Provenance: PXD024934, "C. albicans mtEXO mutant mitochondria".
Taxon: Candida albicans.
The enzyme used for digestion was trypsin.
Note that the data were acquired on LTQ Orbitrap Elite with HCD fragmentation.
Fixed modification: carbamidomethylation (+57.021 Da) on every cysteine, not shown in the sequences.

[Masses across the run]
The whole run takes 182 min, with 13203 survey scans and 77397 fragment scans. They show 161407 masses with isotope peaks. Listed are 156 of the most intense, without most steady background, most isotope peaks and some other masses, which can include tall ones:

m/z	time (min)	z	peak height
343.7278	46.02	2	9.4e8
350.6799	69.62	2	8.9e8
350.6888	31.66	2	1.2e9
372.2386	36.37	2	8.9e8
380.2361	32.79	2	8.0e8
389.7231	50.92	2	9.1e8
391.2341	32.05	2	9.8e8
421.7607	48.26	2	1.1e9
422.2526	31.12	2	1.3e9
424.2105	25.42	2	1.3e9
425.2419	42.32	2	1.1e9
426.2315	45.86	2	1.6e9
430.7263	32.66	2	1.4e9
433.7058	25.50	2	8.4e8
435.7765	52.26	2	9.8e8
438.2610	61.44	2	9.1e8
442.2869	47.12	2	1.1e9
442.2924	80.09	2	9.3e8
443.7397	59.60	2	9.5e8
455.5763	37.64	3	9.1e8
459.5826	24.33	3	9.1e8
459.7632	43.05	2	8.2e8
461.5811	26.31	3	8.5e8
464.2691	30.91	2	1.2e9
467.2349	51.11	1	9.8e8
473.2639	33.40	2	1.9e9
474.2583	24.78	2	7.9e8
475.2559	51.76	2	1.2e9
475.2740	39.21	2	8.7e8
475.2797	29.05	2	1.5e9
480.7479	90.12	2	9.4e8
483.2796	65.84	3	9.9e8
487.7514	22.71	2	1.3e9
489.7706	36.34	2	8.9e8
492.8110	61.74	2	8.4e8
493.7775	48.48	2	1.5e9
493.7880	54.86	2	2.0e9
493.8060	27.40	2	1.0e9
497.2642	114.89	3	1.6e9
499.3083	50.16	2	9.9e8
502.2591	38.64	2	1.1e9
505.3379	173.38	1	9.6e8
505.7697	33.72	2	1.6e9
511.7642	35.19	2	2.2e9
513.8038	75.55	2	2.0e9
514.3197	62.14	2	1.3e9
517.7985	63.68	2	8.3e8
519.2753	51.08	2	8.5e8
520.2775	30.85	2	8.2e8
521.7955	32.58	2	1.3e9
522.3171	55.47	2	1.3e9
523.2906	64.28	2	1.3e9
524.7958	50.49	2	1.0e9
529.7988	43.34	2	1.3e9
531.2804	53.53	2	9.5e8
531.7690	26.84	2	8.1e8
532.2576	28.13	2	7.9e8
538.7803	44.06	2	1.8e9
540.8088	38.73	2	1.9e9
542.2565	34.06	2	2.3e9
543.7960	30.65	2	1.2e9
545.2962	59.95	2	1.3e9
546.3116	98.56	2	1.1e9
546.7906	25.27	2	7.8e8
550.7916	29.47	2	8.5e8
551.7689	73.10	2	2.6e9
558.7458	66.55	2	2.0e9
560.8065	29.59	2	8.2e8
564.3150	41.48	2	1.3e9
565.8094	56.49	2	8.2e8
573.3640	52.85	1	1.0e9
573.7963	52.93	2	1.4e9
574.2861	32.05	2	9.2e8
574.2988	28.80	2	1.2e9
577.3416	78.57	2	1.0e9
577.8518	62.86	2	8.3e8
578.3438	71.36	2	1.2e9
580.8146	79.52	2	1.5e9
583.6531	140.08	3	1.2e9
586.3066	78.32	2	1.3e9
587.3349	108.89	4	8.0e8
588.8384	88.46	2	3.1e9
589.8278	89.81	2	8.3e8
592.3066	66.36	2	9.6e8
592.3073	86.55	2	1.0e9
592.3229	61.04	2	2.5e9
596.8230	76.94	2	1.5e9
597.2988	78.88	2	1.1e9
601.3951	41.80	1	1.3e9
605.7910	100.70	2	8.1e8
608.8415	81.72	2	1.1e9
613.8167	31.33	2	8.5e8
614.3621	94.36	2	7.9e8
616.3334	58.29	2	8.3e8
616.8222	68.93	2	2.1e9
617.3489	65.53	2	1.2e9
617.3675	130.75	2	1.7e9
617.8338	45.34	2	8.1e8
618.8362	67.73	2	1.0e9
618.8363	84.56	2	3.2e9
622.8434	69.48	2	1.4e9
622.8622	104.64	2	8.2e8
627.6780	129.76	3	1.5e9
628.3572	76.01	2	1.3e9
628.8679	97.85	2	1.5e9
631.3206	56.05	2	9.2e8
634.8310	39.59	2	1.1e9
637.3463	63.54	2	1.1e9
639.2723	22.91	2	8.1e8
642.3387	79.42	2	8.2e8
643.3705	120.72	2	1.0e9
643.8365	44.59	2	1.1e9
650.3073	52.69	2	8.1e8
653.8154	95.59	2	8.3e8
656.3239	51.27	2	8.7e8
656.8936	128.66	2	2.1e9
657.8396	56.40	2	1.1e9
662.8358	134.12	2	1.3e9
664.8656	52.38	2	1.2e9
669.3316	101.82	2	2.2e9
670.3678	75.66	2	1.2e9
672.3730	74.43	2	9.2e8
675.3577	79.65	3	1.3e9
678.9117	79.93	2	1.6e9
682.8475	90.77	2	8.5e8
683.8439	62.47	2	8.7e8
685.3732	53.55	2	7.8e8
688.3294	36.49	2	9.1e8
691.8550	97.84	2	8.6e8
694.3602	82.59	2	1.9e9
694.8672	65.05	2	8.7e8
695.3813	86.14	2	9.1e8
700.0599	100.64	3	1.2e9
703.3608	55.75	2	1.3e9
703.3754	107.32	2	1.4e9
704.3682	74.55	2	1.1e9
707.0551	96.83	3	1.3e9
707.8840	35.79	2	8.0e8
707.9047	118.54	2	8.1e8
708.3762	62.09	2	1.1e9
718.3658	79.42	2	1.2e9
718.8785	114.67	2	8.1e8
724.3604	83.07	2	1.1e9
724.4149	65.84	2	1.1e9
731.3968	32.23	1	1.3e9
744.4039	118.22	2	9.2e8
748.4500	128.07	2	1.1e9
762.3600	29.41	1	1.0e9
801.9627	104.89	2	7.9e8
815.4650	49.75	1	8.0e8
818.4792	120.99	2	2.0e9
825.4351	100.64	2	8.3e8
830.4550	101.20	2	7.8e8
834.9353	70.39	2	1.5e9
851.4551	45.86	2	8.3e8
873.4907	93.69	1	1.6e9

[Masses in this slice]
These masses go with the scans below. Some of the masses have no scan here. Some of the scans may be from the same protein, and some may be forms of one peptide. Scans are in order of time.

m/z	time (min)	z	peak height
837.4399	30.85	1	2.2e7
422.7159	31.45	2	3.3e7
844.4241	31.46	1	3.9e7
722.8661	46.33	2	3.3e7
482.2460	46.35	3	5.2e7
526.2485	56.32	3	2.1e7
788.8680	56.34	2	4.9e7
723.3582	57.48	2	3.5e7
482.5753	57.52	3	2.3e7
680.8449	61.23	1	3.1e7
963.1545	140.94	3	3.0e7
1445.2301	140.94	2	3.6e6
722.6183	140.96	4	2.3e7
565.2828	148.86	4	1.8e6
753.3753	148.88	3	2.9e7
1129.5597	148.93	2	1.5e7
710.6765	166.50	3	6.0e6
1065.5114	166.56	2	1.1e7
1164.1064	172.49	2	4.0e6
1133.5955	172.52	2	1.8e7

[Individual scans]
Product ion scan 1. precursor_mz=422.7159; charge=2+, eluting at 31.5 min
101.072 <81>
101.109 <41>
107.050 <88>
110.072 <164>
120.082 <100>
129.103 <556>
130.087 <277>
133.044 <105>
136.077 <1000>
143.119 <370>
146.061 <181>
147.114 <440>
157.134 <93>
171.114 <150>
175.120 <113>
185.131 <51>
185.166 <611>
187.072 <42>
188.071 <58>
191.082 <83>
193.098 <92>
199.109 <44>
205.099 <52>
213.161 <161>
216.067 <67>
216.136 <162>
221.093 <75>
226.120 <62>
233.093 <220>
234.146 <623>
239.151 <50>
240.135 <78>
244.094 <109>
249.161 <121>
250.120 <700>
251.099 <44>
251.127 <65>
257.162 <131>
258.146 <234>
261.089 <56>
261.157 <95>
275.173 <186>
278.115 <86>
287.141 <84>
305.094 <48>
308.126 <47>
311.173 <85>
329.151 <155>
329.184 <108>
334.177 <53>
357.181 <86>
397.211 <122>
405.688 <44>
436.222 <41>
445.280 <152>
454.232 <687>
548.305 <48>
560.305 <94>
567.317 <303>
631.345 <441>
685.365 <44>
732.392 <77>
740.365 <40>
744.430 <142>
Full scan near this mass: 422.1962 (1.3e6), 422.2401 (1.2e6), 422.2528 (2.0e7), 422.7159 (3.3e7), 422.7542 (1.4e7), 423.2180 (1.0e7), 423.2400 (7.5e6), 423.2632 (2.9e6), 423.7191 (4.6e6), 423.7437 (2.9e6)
Call: NYIGYSK
Confidence in the match: secure, 99%
Source protein: D-2-hydroxyglutarate dehydrogenase, mitochondrial (AIP2, A0A1D8PJK5)
Marked peaks: 101.109 is immonium K; 129.103 is y1-H2O; 130.087 is y1-NH3; 136.077 is immonium Y; 143.119 is int. IG-CO; 147.114 is y1; 171.114 is int. IG; 193.098 is int. GY-CO; 216.136 is y2-H2O; 221.093 is int. GY; 234.146 is y2; 250.120 is a2; 261.089 is b2-NH3; 278.115 is b2; 308.126 is int. GYS; 334.177 is int. YIG; 357.181 is y6-NH3++; 397.211 is y3; 436.222 is y4-H2O; 454.232 is y4; 567.317 is y5
Likely co-fragmented peptide: VLADGIQK, charge 2, m/z 422.25; its peaks: 213.161 is b2; 275.173 is y2; 445.280 is y4; 560.305 is y5; 631.345 is y6; 744.430 is y7

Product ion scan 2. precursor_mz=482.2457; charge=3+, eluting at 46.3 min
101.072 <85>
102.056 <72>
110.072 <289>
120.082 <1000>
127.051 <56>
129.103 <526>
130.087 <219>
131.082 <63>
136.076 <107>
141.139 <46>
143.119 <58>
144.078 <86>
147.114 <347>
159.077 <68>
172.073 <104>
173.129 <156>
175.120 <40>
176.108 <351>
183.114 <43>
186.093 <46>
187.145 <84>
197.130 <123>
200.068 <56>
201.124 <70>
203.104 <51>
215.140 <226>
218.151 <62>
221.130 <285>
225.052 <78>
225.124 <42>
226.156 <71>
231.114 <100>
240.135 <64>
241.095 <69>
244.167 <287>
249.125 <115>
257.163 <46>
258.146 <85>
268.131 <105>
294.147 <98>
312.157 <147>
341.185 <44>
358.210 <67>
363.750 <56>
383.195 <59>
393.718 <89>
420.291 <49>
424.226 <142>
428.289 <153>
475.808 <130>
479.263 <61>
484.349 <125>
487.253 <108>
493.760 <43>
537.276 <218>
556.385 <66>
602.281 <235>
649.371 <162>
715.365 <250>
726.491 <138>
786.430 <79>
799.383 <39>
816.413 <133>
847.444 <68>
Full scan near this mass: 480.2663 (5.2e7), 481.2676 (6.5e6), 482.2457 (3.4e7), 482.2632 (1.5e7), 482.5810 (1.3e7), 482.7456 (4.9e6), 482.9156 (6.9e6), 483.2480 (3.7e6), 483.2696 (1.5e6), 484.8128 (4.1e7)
Call: NGSISAEHGLGFQK
Confidence in the match: secure, 99%
Source protein: D-2-hydroxyglutarate dehydrogenase, mitochondrial (AIP2, A0A1D8PJK5)
Marked peaks: 101.072 is immonium Q; 102.056 is immonium E; 110.072 is immonium H; 120.082 is immonium F; 129.103 is y1-H2O; 130.087 is y1-NH3; 144.078 is a2; 147.114 is y1; 172.073 is b2; 240.135 is y4++; 241.095 is b3-H2O; 257.163 is y2-H2O; 258.146 is y2-NH3; 393.718 is y7++; 479.263 is y4; 493.760 is y9++; 537.276 is y10++; 649.371 is y6; 786.430 is y7

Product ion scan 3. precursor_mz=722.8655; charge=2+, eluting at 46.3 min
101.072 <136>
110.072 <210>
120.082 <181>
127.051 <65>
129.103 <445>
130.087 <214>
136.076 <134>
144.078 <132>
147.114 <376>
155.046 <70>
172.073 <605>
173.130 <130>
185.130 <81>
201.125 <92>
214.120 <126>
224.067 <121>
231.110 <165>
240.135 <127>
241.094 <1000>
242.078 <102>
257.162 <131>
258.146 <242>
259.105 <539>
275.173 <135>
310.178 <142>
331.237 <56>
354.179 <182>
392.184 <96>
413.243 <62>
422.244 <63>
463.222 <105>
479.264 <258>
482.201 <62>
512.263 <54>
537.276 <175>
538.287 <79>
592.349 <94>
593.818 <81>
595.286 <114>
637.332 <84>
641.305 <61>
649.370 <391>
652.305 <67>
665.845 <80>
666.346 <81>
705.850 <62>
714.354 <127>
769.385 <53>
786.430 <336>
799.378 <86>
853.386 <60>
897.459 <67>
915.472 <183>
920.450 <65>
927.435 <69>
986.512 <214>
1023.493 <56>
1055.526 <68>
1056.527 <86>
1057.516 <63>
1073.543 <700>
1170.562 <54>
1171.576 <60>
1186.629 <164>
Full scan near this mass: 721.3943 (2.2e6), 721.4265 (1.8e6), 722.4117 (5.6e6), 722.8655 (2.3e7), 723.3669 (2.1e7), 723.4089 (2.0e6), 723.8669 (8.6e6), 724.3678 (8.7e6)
The same neutral mass as scan 2, in a different charge state and at about the same time. The peaks in common include that scan's b2, y1, y4, y6, y7 and y10++.
Call: NGSISAEHGLGFQK
Confidence in the match: secure, 99%
Source protein: D-2-hydroxyglutarate dehydrogenase, mitochondrial (AIP2, A0A1D8PJK5)
Marked peaks: 101.072 is immonium Q; 110.072 is immonium H; 120.082 is immonium F; 129.103 is y1-H2O; 130.087 is y1-NH3; 144.078 is a2; 147.114 is y1; 155.046 is b2-NH3; 172.073 is b2; 173.130 is int. SI-CO; 201.125 is int. SI; 231.110 is a3; 241.094 is b3-H2O; 242.078 is b3-NH3; 257.162 is y2-H2O; 258.146 is y2-NH3; 259.105 is b3; 275.173 is y2; 354.179 is b4-H2O; 422.244 is y3; 479.264 is y4; 537.276 is y10++; 592.349 is y5; 593.818 is y11++; 637.332 is y12++; 641.305 is b13-NH3++; 649.370 is y6; 665.845 is y13++; 666.346 is y13++ iso1; 714.354 is p-NH3++; 786.430 is y7; 853.386 is b9; 897.459 is y8-H2O; 915.472 is y8; 986.512 is y9; 1023.493 is b11; 1055.526 is y10-H2O; 1056.527 is y10-NH3; 1073.543 is y10; 1170.562 is b12; 1186.629 is y11

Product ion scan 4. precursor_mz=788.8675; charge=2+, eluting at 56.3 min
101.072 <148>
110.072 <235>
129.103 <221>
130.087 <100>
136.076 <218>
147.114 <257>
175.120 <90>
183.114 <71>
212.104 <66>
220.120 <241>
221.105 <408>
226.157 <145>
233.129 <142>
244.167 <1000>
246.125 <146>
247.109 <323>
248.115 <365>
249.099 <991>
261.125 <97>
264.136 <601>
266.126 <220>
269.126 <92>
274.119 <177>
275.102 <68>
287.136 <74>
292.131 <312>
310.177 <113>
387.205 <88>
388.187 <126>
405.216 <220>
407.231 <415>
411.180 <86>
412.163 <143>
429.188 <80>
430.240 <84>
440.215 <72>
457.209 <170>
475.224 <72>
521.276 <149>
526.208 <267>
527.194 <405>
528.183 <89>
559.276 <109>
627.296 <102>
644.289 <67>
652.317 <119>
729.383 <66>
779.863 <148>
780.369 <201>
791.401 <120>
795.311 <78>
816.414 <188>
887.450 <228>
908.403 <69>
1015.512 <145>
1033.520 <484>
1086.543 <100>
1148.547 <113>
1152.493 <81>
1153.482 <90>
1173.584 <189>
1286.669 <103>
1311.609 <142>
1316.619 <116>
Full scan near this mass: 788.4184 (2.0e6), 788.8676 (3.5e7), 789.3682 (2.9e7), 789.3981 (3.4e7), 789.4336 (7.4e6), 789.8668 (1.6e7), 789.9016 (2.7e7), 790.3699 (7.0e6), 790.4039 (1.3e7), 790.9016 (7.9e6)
Call: QHYDPNGIMNPYK
Confidence in the match: secure, 99%
Source protein: D-2-hydroxyglutarate dehydrogenase, mitochondrial (AIP2, A0A1D8PJK5)
Marked peaks: 101.072 is a1; 110.072 is immonium H; 129.103 is y1-H2O; 130.087 is y1-NH3; 136.076 is immonium Y; 147.114 is y1; 212.104 is int. PN; 233.129 is int. PY-CO; 248.115 is b2-H2O; 249.099 is b2-NH3; 261.125 is int. PY; 266.126 is b2; 269.126 is int. PNG; 310.177 is y2; 407.231 is y3; 411.180 is b3-H2O; 412.163 is b3-NH3; 429.188 is b3; 521.276 is y4; 526.208 is b4-H2O; 527.194 is b4-NH3; 627.296 is int. PNGIMN; 652.317 is y5; 779.863 is p-H2O++; 780.369 is p-H2O++ iso1; 795.311 is b7-NH3; 908.403 is b8-NH3; 1033.520 is y9; 1148.547 is y10; 1152.493 is b10-H2O; 1153.482 is b10-NH3; 1311.609 is y11
Likely co-fragmented peptide: QYLSAQASAVEADPK, charge 2, m/z 789.40; its peaks: 244.167 is y2; 292.131 is b2; 405.216 is b3; 559.276 is y5; 729.383 is y7; 816.414 is y8; 887.450 is y9; 1015.512 is y10; 1086.543 is y11; 1173.584 is y12; 1286.669 is y13

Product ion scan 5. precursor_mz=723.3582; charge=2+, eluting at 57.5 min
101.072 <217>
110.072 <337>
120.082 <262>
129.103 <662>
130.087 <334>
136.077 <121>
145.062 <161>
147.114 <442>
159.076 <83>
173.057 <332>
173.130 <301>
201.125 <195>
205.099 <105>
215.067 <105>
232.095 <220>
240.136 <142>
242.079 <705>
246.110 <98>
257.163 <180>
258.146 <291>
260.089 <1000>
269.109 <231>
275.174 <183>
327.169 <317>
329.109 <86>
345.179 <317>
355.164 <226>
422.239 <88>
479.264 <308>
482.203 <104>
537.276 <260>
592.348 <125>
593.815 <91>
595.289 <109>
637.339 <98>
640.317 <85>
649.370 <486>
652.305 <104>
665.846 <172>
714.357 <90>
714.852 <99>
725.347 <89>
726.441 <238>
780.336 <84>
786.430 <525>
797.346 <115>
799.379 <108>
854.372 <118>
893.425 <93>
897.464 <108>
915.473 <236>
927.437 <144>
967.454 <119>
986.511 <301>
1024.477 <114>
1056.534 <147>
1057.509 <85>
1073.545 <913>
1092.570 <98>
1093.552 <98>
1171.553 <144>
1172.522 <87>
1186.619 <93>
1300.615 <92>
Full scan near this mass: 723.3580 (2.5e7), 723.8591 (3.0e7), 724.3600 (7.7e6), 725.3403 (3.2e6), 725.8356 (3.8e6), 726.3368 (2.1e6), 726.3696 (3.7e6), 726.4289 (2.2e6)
Relative to scan 3, the neutral mass is about 0.99 Da heavier. Shared peaks include that scan's y8, y9, y10, y10++, y11, y11++, y12++ and y13++. Shifted by that mass: scan 3's b2 to 173.057, b3 to 260.089, b9 to 854.372, b11 to 1024.477, b12 to 1171.553.
Call: N(+0.98)GSISAEHGLGFQK
Confidence in the match: secure, 99%
Source protein: D-2-hydroxyglutarate dehydrogenase, mitochondrial (AIP2, A0A1D8PJK5)
Marked peaks: 101.072 is immonium Q; 110.072 is immonium H; 120.082 is immonium F; 129.103 is y1-H2O; 130.087 is y1-NH3; 145.062 is a2; 147.114 is y1; 159.076 is int. SA; 173.057 is b2; 173.130 is int. SI-CO; 201.125 is int. SI; 205.099 is int. GF; 232.095 is a3; 242.079 is b3-H2O; 257.163 is y2-H2O; 258.146 is y2-NH3; 260.089 is b3; 275.174 is y2; 345.179 is int. GSIS; 355.164 is b4-H2O; 422.239 is y3; 479.264 is y4; 537.276 is y10++; 592.348 is y5; 593.815 is y11++; 637.339 is y12++; 649.370 is y6; 665.846 is y13++; 714.357 is p-H2O++; 714.852 is p-NH3++; 786.430 is y7; 797.346 is b8; 854.372 is b9; 897.464 is y8-H2O; 915.473 is y8; 967.454 is b10; 986.511 is y9; 1024.477 is b11; 1073.545 is y10; 1171.553 is b12; 1186.619 is y11

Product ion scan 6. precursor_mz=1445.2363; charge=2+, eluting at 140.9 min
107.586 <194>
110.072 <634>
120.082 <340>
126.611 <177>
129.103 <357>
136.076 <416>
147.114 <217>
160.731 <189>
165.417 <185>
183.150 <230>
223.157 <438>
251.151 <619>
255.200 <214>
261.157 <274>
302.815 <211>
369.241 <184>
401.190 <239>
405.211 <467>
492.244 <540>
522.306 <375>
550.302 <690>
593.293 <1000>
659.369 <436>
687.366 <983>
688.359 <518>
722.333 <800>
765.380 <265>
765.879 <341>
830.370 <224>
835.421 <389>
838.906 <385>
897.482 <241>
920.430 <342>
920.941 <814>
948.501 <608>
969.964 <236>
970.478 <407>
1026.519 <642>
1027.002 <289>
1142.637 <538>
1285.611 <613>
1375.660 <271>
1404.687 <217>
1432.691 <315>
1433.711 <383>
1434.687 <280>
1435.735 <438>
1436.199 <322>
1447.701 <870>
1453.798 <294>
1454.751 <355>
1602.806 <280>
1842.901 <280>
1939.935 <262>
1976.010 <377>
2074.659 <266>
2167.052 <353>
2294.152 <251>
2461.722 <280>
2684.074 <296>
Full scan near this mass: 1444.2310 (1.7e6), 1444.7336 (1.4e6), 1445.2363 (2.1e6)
Call: HLGLEHPIESGDFPFYVLIETSGSNK with an M+3 precursor
Confidence in the match: secure, 99%
Source protein: D-2-hydroxyglutarate dehydrogenase, mitochondrial (AIP2, A0A1D8PJK5)
Marked peaks: 110.072 is immonium H; 120.082 is immonium F; 129.103 is y1-H2O; 136.076 is immonium Y; 147.114 is y1; 223.157 is a2; 251.151 is b2; 261.157 is y2; 405.211 is y4; 492.244 is y5; 522.306 is a5; 550.302 is b5; 593.293 is y6; 659.369 is a6; 687.366 is b6; 722.333 is y7; 765.380 is b14++; 765.879 is b14++ iso1; 835.421 is y8; 838.906 is b15++; 897.482 is b8; 920.430 is b16++; 948.501 is y9; 969.964 is b17++; 1026.519 is b9; 1285.611 is b12; 1404.687 is a13; 1432.691 is b13; 1454.751 is y13; 1842.901 is y17-H2O; 2294.152 is b20

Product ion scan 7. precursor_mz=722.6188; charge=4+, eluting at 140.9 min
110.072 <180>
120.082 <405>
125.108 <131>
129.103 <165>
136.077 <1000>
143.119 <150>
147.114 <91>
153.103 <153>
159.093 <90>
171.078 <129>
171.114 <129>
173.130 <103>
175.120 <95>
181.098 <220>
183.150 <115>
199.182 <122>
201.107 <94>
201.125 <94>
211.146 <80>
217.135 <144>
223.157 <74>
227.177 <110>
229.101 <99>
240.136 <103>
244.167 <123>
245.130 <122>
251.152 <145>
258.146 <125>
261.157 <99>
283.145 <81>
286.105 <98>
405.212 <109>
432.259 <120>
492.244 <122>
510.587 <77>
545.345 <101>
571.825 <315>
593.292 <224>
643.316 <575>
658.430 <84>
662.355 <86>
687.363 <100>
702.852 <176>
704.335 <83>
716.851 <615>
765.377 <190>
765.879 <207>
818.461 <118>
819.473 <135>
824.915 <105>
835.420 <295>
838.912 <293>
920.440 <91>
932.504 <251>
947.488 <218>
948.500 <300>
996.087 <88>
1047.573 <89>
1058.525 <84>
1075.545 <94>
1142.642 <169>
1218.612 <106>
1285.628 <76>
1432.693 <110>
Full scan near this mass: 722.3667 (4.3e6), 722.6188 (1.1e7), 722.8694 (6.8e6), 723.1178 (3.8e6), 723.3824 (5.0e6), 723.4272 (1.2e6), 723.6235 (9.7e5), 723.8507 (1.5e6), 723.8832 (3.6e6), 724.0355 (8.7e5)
Call: HLGLEHPIESGDFPFYVLIETSGSNK with an M+1 precursor
Confidence in the match: secure, 99%
Source protein: D-2-hydroxyglutarate dehydrogenase, mitochondrial (AIP2, A0A1D8PJK5)
Marked peaks: 110.072 is immonium H; 120.082 is immonium F; 129.103 is y1-H2O; 136.077 is immonium Y; 143.119 is int. LG-CO; 147.114 is y1; 171.114 is int. LG; 183.150 is int. PI-CO; 199.182 is int. LI-CO; 211.146 is int. PI; 217.135 is int. FP-CO; 223.157 is a2; 227.177 is int. LI; 245.130 is int. FP; 251.152 is b2; 261.157 is y2; 405.212 is y4; 492.244 is y5; 510.587 is b14+++; 593.292 is y6; 643.316 is b12++; 687.363 is b6; 716.851 is b13++; 765.377 is b14++; 765.879 is b14++ iso1; 835.420 is y8; 838.912 is b15++; 920.440 is b16++; 948.500 is y9; 1047.573 is y10; 1285.628 is b12; 1432.693 is b13

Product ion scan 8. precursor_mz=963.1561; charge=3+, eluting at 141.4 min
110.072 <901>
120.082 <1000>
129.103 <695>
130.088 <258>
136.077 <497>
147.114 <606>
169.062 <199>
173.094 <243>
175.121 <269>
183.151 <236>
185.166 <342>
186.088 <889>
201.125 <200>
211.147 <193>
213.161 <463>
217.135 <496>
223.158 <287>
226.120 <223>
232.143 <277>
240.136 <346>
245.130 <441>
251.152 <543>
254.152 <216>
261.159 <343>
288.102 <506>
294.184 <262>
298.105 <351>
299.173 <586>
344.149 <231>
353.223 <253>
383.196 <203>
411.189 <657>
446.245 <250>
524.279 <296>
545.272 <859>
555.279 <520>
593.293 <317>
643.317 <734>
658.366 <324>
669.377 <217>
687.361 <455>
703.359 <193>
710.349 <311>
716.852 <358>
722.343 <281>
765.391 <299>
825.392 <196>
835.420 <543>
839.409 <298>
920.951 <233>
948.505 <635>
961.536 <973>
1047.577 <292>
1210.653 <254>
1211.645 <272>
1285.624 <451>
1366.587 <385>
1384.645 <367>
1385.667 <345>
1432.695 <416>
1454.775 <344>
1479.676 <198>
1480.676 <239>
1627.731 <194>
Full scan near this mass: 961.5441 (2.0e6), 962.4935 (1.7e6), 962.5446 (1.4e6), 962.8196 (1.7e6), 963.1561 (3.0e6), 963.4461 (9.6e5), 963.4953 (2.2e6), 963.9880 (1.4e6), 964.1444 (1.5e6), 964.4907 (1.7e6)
Call: HLGLEHPIESGDFPFYVLIETSGSNK with an M+1 precursor
Confidence in the match: probable, 90%
Source protein: D-2-hydroxyglutarate dehydrogenase, mitochondrial (AIP2, A0A1D8PJK5)
Marked peaks: 110.072 is immonium H; 120.082 is immonium F; 129.103 is y1-H2O; 130.088 is y1-NH3; 136.077 is immonium Y; 147.114 is y1; 223.158 is a2; 251.152 is b2; 261.159 is y2; 593.293 is y6; 643.317 is b12++; 687.361 is b6; 716.852 is b13++; 722.343 is y7; 835.420 is y8; 948.505 is y9; 1047.577 is y10; 1285.624 is b12; 1432.695 is b13; 1454.775 is y13

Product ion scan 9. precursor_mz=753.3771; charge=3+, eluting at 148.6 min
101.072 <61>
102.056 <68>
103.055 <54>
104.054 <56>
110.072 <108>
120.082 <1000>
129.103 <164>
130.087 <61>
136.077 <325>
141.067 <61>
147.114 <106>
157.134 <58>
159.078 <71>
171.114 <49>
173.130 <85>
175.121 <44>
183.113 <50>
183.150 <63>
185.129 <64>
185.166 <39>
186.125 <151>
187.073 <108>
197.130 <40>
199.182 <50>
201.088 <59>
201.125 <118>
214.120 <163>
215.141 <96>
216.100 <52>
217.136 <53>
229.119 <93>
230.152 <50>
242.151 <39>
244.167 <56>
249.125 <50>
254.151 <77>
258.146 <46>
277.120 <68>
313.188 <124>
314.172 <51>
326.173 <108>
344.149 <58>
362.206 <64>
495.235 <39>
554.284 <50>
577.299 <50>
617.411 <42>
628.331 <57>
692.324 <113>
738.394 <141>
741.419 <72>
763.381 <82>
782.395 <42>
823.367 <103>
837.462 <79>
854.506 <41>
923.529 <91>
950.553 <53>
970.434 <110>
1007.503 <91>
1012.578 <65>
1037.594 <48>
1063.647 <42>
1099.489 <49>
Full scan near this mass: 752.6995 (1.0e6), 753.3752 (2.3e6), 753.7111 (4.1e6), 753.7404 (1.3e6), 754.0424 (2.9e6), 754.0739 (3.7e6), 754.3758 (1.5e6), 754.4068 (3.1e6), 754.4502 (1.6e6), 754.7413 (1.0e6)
Call: KELQEILSAFEFMDNTSQK
Confidence in the match: secure, 99%
Source protein: D-2-hydroxyglutarate dehydrogenase, mitochondrial (AIP2, A0A1D8PJK5)
Marked peaks: 101.072 is immonium Q; 102.056 is immonium E; 104.054 is immonium M; 120.082 is immonium F; 129.103 is y1-H2O; 130.087 is y1-NH3; 147.114 is y1; 230.152 is a2; 258.146 is b2; 362.206 is y3; 577.299 is y5; 628.331 is b5; 692.324 is y6; 741.419 is b6; 823.367 is y7; 854.506 is b7; 923.529 is b8-H2O; 970.434 is y8; 1012.578 is b9; 1099.489 is y9

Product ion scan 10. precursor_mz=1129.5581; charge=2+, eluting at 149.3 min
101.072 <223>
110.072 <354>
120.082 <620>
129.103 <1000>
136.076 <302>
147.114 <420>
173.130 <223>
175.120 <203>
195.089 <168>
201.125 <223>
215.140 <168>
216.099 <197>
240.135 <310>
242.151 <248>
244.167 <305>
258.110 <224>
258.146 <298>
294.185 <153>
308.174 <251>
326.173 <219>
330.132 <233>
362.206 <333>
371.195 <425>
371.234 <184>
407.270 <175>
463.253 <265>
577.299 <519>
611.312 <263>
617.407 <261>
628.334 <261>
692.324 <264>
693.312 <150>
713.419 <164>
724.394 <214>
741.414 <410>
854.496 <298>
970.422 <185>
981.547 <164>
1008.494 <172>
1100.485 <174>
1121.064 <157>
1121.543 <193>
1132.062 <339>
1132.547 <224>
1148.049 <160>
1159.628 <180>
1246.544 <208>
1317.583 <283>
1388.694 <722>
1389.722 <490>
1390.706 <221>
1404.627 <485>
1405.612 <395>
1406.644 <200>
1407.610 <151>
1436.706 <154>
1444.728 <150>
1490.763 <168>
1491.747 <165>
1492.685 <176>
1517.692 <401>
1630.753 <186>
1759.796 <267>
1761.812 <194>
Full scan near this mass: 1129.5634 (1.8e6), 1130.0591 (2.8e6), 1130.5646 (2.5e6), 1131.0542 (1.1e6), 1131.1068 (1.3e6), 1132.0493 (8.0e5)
Same neutral mass as scan 9, in a different charge state. Recurring here: scan 9's b5, b6, b7, y1, y3, y5, y6 and y8.
Call: KELQEILSAFEFMDNTSQK
Confidence in the match: secure, 99%
Source protein: D-2-hydroxyglutarate dehydrogenase, mitochondrial (AIP2, A0A1D8PJK5)
Marked peaks: 101.072 is immonium Q; 120.082 is immonium F; 129.103 is y1-H2O; 147.114 is y1; 240.135 is b2-H2O; 258.146 is b2; 362.206 is y3; 371.195 is int. ELQ; 371.234 is b3; 463.253 is y4; 577.299 is y5; 611.312 is b5-NH3; 628.334 is b5; 692.324 is y6; 713.419 is a6; 724.394 is b6-NH3; 741.414 is b6; 854.496 is b7; 970.422 is y8; 1159.628 is b10; 1246.544 is y10; 1317.583 is y11; 1404.627 is y12; 1517.692 is y13; 1630.753 is y14; 1759.796 is y15

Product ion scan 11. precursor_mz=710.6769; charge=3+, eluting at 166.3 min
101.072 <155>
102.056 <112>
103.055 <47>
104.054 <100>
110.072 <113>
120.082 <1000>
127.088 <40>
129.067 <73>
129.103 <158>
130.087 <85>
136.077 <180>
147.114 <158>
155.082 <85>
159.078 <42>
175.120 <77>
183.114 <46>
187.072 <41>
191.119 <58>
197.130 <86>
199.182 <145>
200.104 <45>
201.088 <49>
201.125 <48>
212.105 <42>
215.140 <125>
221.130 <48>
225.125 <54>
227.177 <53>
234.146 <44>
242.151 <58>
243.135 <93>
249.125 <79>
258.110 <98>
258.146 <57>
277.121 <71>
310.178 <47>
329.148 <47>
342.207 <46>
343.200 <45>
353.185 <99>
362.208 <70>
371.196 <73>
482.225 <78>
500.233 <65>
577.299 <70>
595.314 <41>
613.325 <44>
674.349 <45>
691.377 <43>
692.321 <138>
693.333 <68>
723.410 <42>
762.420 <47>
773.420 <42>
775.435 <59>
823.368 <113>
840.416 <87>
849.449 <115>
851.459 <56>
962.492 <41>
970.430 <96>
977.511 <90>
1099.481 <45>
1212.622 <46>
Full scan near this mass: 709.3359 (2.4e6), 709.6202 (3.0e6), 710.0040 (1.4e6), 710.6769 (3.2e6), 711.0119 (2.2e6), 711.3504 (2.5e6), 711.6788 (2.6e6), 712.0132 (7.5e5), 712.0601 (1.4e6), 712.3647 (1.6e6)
Against scan 10, this peptide measures about 128.09 Da lighter. Shared peaks include scan 10's y1, y3, y5, y6 and y8. Moved by the same mass: scan 10's b3 to 243.135 (b2 here), b5 to 500.233 (b4 here), b6 to 613.325 (b5 here).
Call: ELQEILSAFEFMDNTSQK
Confidence in the match: secure, 99%
Source protein: D-2-hydroxyglutarate dehydrogenase, mitochondrial (AIP2, A0A1D8PJK5)
Marked peaks: 101.072 is immonium Q; 102.056 is a1; 104.054 is immonium M; 120.082 is immonium F; 129.103 is y1-H2O; 130.087 is y1-NH3; 147.114 is y1; 159.078 is int. SA; 183.114 is int. LS-H2O; 199.182 is int. IL-CO; 201.125 is int. LS; 215.140 is a2; 225.125 is b2-H2O; 227.177 is int. IL; 242.151 is int. LQ; 243.135 is b2; 249.125 is int. FE-CO; 258.110 is int. QE; 258.146 is y2-NH3; 277.121 is int. FE; 343.200 is a3; 353.185 is b3-H2O; 362.208 is y3; 371.196 is b3; 482.225 is b4-H2O; 500.233 is b4; 577.299 is y5; 595.314 is b5-H2O; 613.325 is b5; 692.321 is y6; 823.368 is y7; 970.430 is y8; 1099.481 is y9

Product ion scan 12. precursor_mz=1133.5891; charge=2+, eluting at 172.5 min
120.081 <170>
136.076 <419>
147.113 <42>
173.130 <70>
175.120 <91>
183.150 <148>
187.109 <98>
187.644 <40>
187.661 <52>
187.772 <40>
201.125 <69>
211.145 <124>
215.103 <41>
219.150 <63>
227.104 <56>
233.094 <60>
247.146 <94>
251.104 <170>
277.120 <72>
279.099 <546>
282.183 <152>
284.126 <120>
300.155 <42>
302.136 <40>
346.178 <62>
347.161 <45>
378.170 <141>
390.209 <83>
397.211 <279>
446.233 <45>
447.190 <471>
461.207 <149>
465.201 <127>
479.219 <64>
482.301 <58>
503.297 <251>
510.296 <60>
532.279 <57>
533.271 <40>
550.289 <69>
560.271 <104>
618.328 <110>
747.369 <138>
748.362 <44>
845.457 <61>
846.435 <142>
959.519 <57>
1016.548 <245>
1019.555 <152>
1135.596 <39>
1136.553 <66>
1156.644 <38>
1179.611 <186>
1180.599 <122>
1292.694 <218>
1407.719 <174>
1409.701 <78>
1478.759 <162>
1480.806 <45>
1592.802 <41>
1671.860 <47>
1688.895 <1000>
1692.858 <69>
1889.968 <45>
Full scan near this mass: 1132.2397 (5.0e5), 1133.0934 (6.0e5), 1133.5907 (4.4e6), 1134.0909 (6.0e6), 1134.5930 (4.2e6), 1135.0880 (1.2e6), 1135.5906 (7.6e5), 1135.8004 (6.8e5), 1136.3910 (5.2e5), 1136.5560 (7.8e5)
Call: YDVSIPLADLYGLVEDINTR
Confidence in the match: secure, 99%
Source protein: D-2-hydroxyglutarate dehydrogenase, mitochondrial (AIP2, A0A1D8PJK5)
Marked peaks: 136.076 is immonium Y; 173.130 is int. SI-CO; 175.120 is y1; 183.150 is int. IP-CO; 187.109 is int. VS; 201.125 is int. SI; 211.145 is int. IP; 215.103 is int. DV; 251.104 is a2; 279.099 is b2; 282.183 is int. PLA; 284.126 is int. DVS-H2O; 300.155 is int. LAD; 302.136 is int. DVS; 378.170 is b3; 390.209 is y3; 397.211 is int. PLAD; 447.190 is b4-H2O; 465.201 is b4; 503.297 is y4; 510.296 is int. PLADL; 560.271 is b5-H2O; 618.328 is y5; 747.369 is y6; 846.435 is y7; 959.519 is y8; 1016.548 is y9; 1179.611 is y10; 1292.694 is y11; 1407.719 is y12; 1478.759 is y13; 1671.860 is y15-NH3; 1688.895 is y15

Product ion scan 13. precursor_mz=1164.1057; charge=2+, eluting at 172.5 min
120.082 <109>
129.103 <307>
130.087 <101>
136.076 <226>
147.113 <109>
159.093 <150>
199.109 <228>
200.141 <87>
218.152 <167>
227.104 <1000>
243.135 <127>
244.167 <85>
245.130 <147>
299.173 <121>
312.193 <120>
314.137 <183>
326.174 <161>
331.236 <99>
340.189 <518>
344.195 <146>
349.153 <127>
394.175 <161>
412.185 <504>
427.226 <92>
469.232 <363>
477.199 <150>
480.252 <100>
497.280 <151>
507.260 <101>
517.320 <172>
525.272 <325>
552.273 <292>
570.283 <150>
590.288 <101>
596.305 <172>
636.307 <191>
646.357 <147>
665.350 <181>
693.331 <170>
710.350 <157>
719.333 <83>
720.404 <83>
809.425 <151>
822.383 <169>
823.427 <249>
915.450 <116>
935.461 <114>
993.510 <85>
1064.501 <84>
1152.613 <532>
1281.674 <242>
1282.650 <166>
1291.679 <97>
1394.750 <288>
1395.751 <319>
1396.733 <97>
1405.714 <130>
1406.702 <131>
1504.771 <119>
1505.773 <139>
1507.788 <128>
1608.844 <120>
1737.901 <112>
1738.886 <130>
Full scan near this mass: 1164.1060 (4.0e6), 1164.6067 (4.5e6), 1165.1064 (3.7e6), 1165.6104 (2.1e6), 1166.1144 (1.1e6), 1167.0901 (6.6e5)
Call: YSPEIETILEPFVYEWIAK
Confidence in the match: secure, 99%
Source protein: D-2-hydroxyglutarate dehydrogenase, mitochondrial (AIP2, A0A1D8PJK5)
Marked peaks: 120.082 is immonium F; 129.103 is y1-H2O; 130.087 is y1-NH3; 136.076 is immonium Y; 147.113 is y1; 159.093 is immonium W; 200.141 is y2-H2O; 218.152 is y2; 314.137 is int. SPE; 331.236 is y3; 340.189 is int. PEI; 469.232 is int. PEIE; 477.199 is b4; 507.260 is int. PFVY; 517.320 is y4; 570.283 is int. PEIET; 590.288 is b5; 636.307 is int. PFVYE; 646.357 is y5; 719.333 is b6; 809.425 is y6; 822.383 is int. PFVYEW; 915.450 is b8-H2O; 1152.613 is y9; 1281.674 is y10; 1394.750 is y11; 1395.751 is y11 iso1; 1608.844 is y13; 1737.901 is y14

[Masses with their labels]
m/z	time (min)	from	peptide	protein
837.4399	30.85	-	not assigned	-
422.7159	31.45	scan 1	NYIGYSK	AIP2
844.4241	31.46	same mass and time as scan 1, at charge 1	NYIGYSK	AIP2
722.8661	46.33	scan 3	NGSISAEHGLGFQK	AIP2
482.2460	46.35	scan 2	NGSISAEHGLGFQK	AIP2
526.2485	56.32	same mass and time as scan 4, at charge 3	QHYDPNGIMNPYK	AIP2
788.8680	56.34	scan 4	QHYDPNGIMNPYK	AIP2
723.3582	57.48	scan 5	N(+0.98)GSISAEHGLGFQK	AIP2
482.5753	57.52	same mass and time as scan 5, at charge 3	N(+0.98)GSISAEHGLGFQK	AIP2
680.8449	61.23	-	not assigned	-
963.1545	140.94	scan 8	HLGLEHPIESGDFPFYVLIETSGSNK with an M+1 precursor	AIP2
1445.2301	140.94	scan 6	HLGLEHPIESGDFPFYVLIETSGSNK with an M+3 precursor	AIP2
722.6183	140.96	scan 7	HLGLEHPIESGDFPFYVLIETSGSNK with an M+1 precursor	AIP2
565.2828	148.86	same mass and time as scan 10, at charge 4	KELQEILSAFEFMDNTSQK	AIP2
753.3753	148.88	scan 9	KELQEILSAFEFMDNTSQK	AIP2
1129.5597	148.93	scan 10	KELQEILSAFEFMDNTSQK	AIP2
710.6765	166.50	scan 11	ELQEILSAFEFMDNTSQK	AIP2
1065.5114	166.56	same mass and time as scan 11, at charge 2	ELQEILSAFEFMDNTSQK	AIP2
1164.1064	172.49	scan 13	YSPEIETILEPFVYEWIAK	AIP2
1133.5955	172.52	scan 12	YDVSIPLADLYGLVEDINTR	AIP2

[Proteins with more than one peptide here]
- Scans 1, 2, 3, 4, 5, 6, 7, 8, 9, 10, 11, 12 and 13: 8 peptides of D-2-hydroxyglutarate dehydrogenase, mitochondrial (AIP2, A0A1D8PJK5). These scans cover residues 298-316, 321-346, 401-420, 459-477, 479-492, 494-500 and 513-525 of its 527 residues.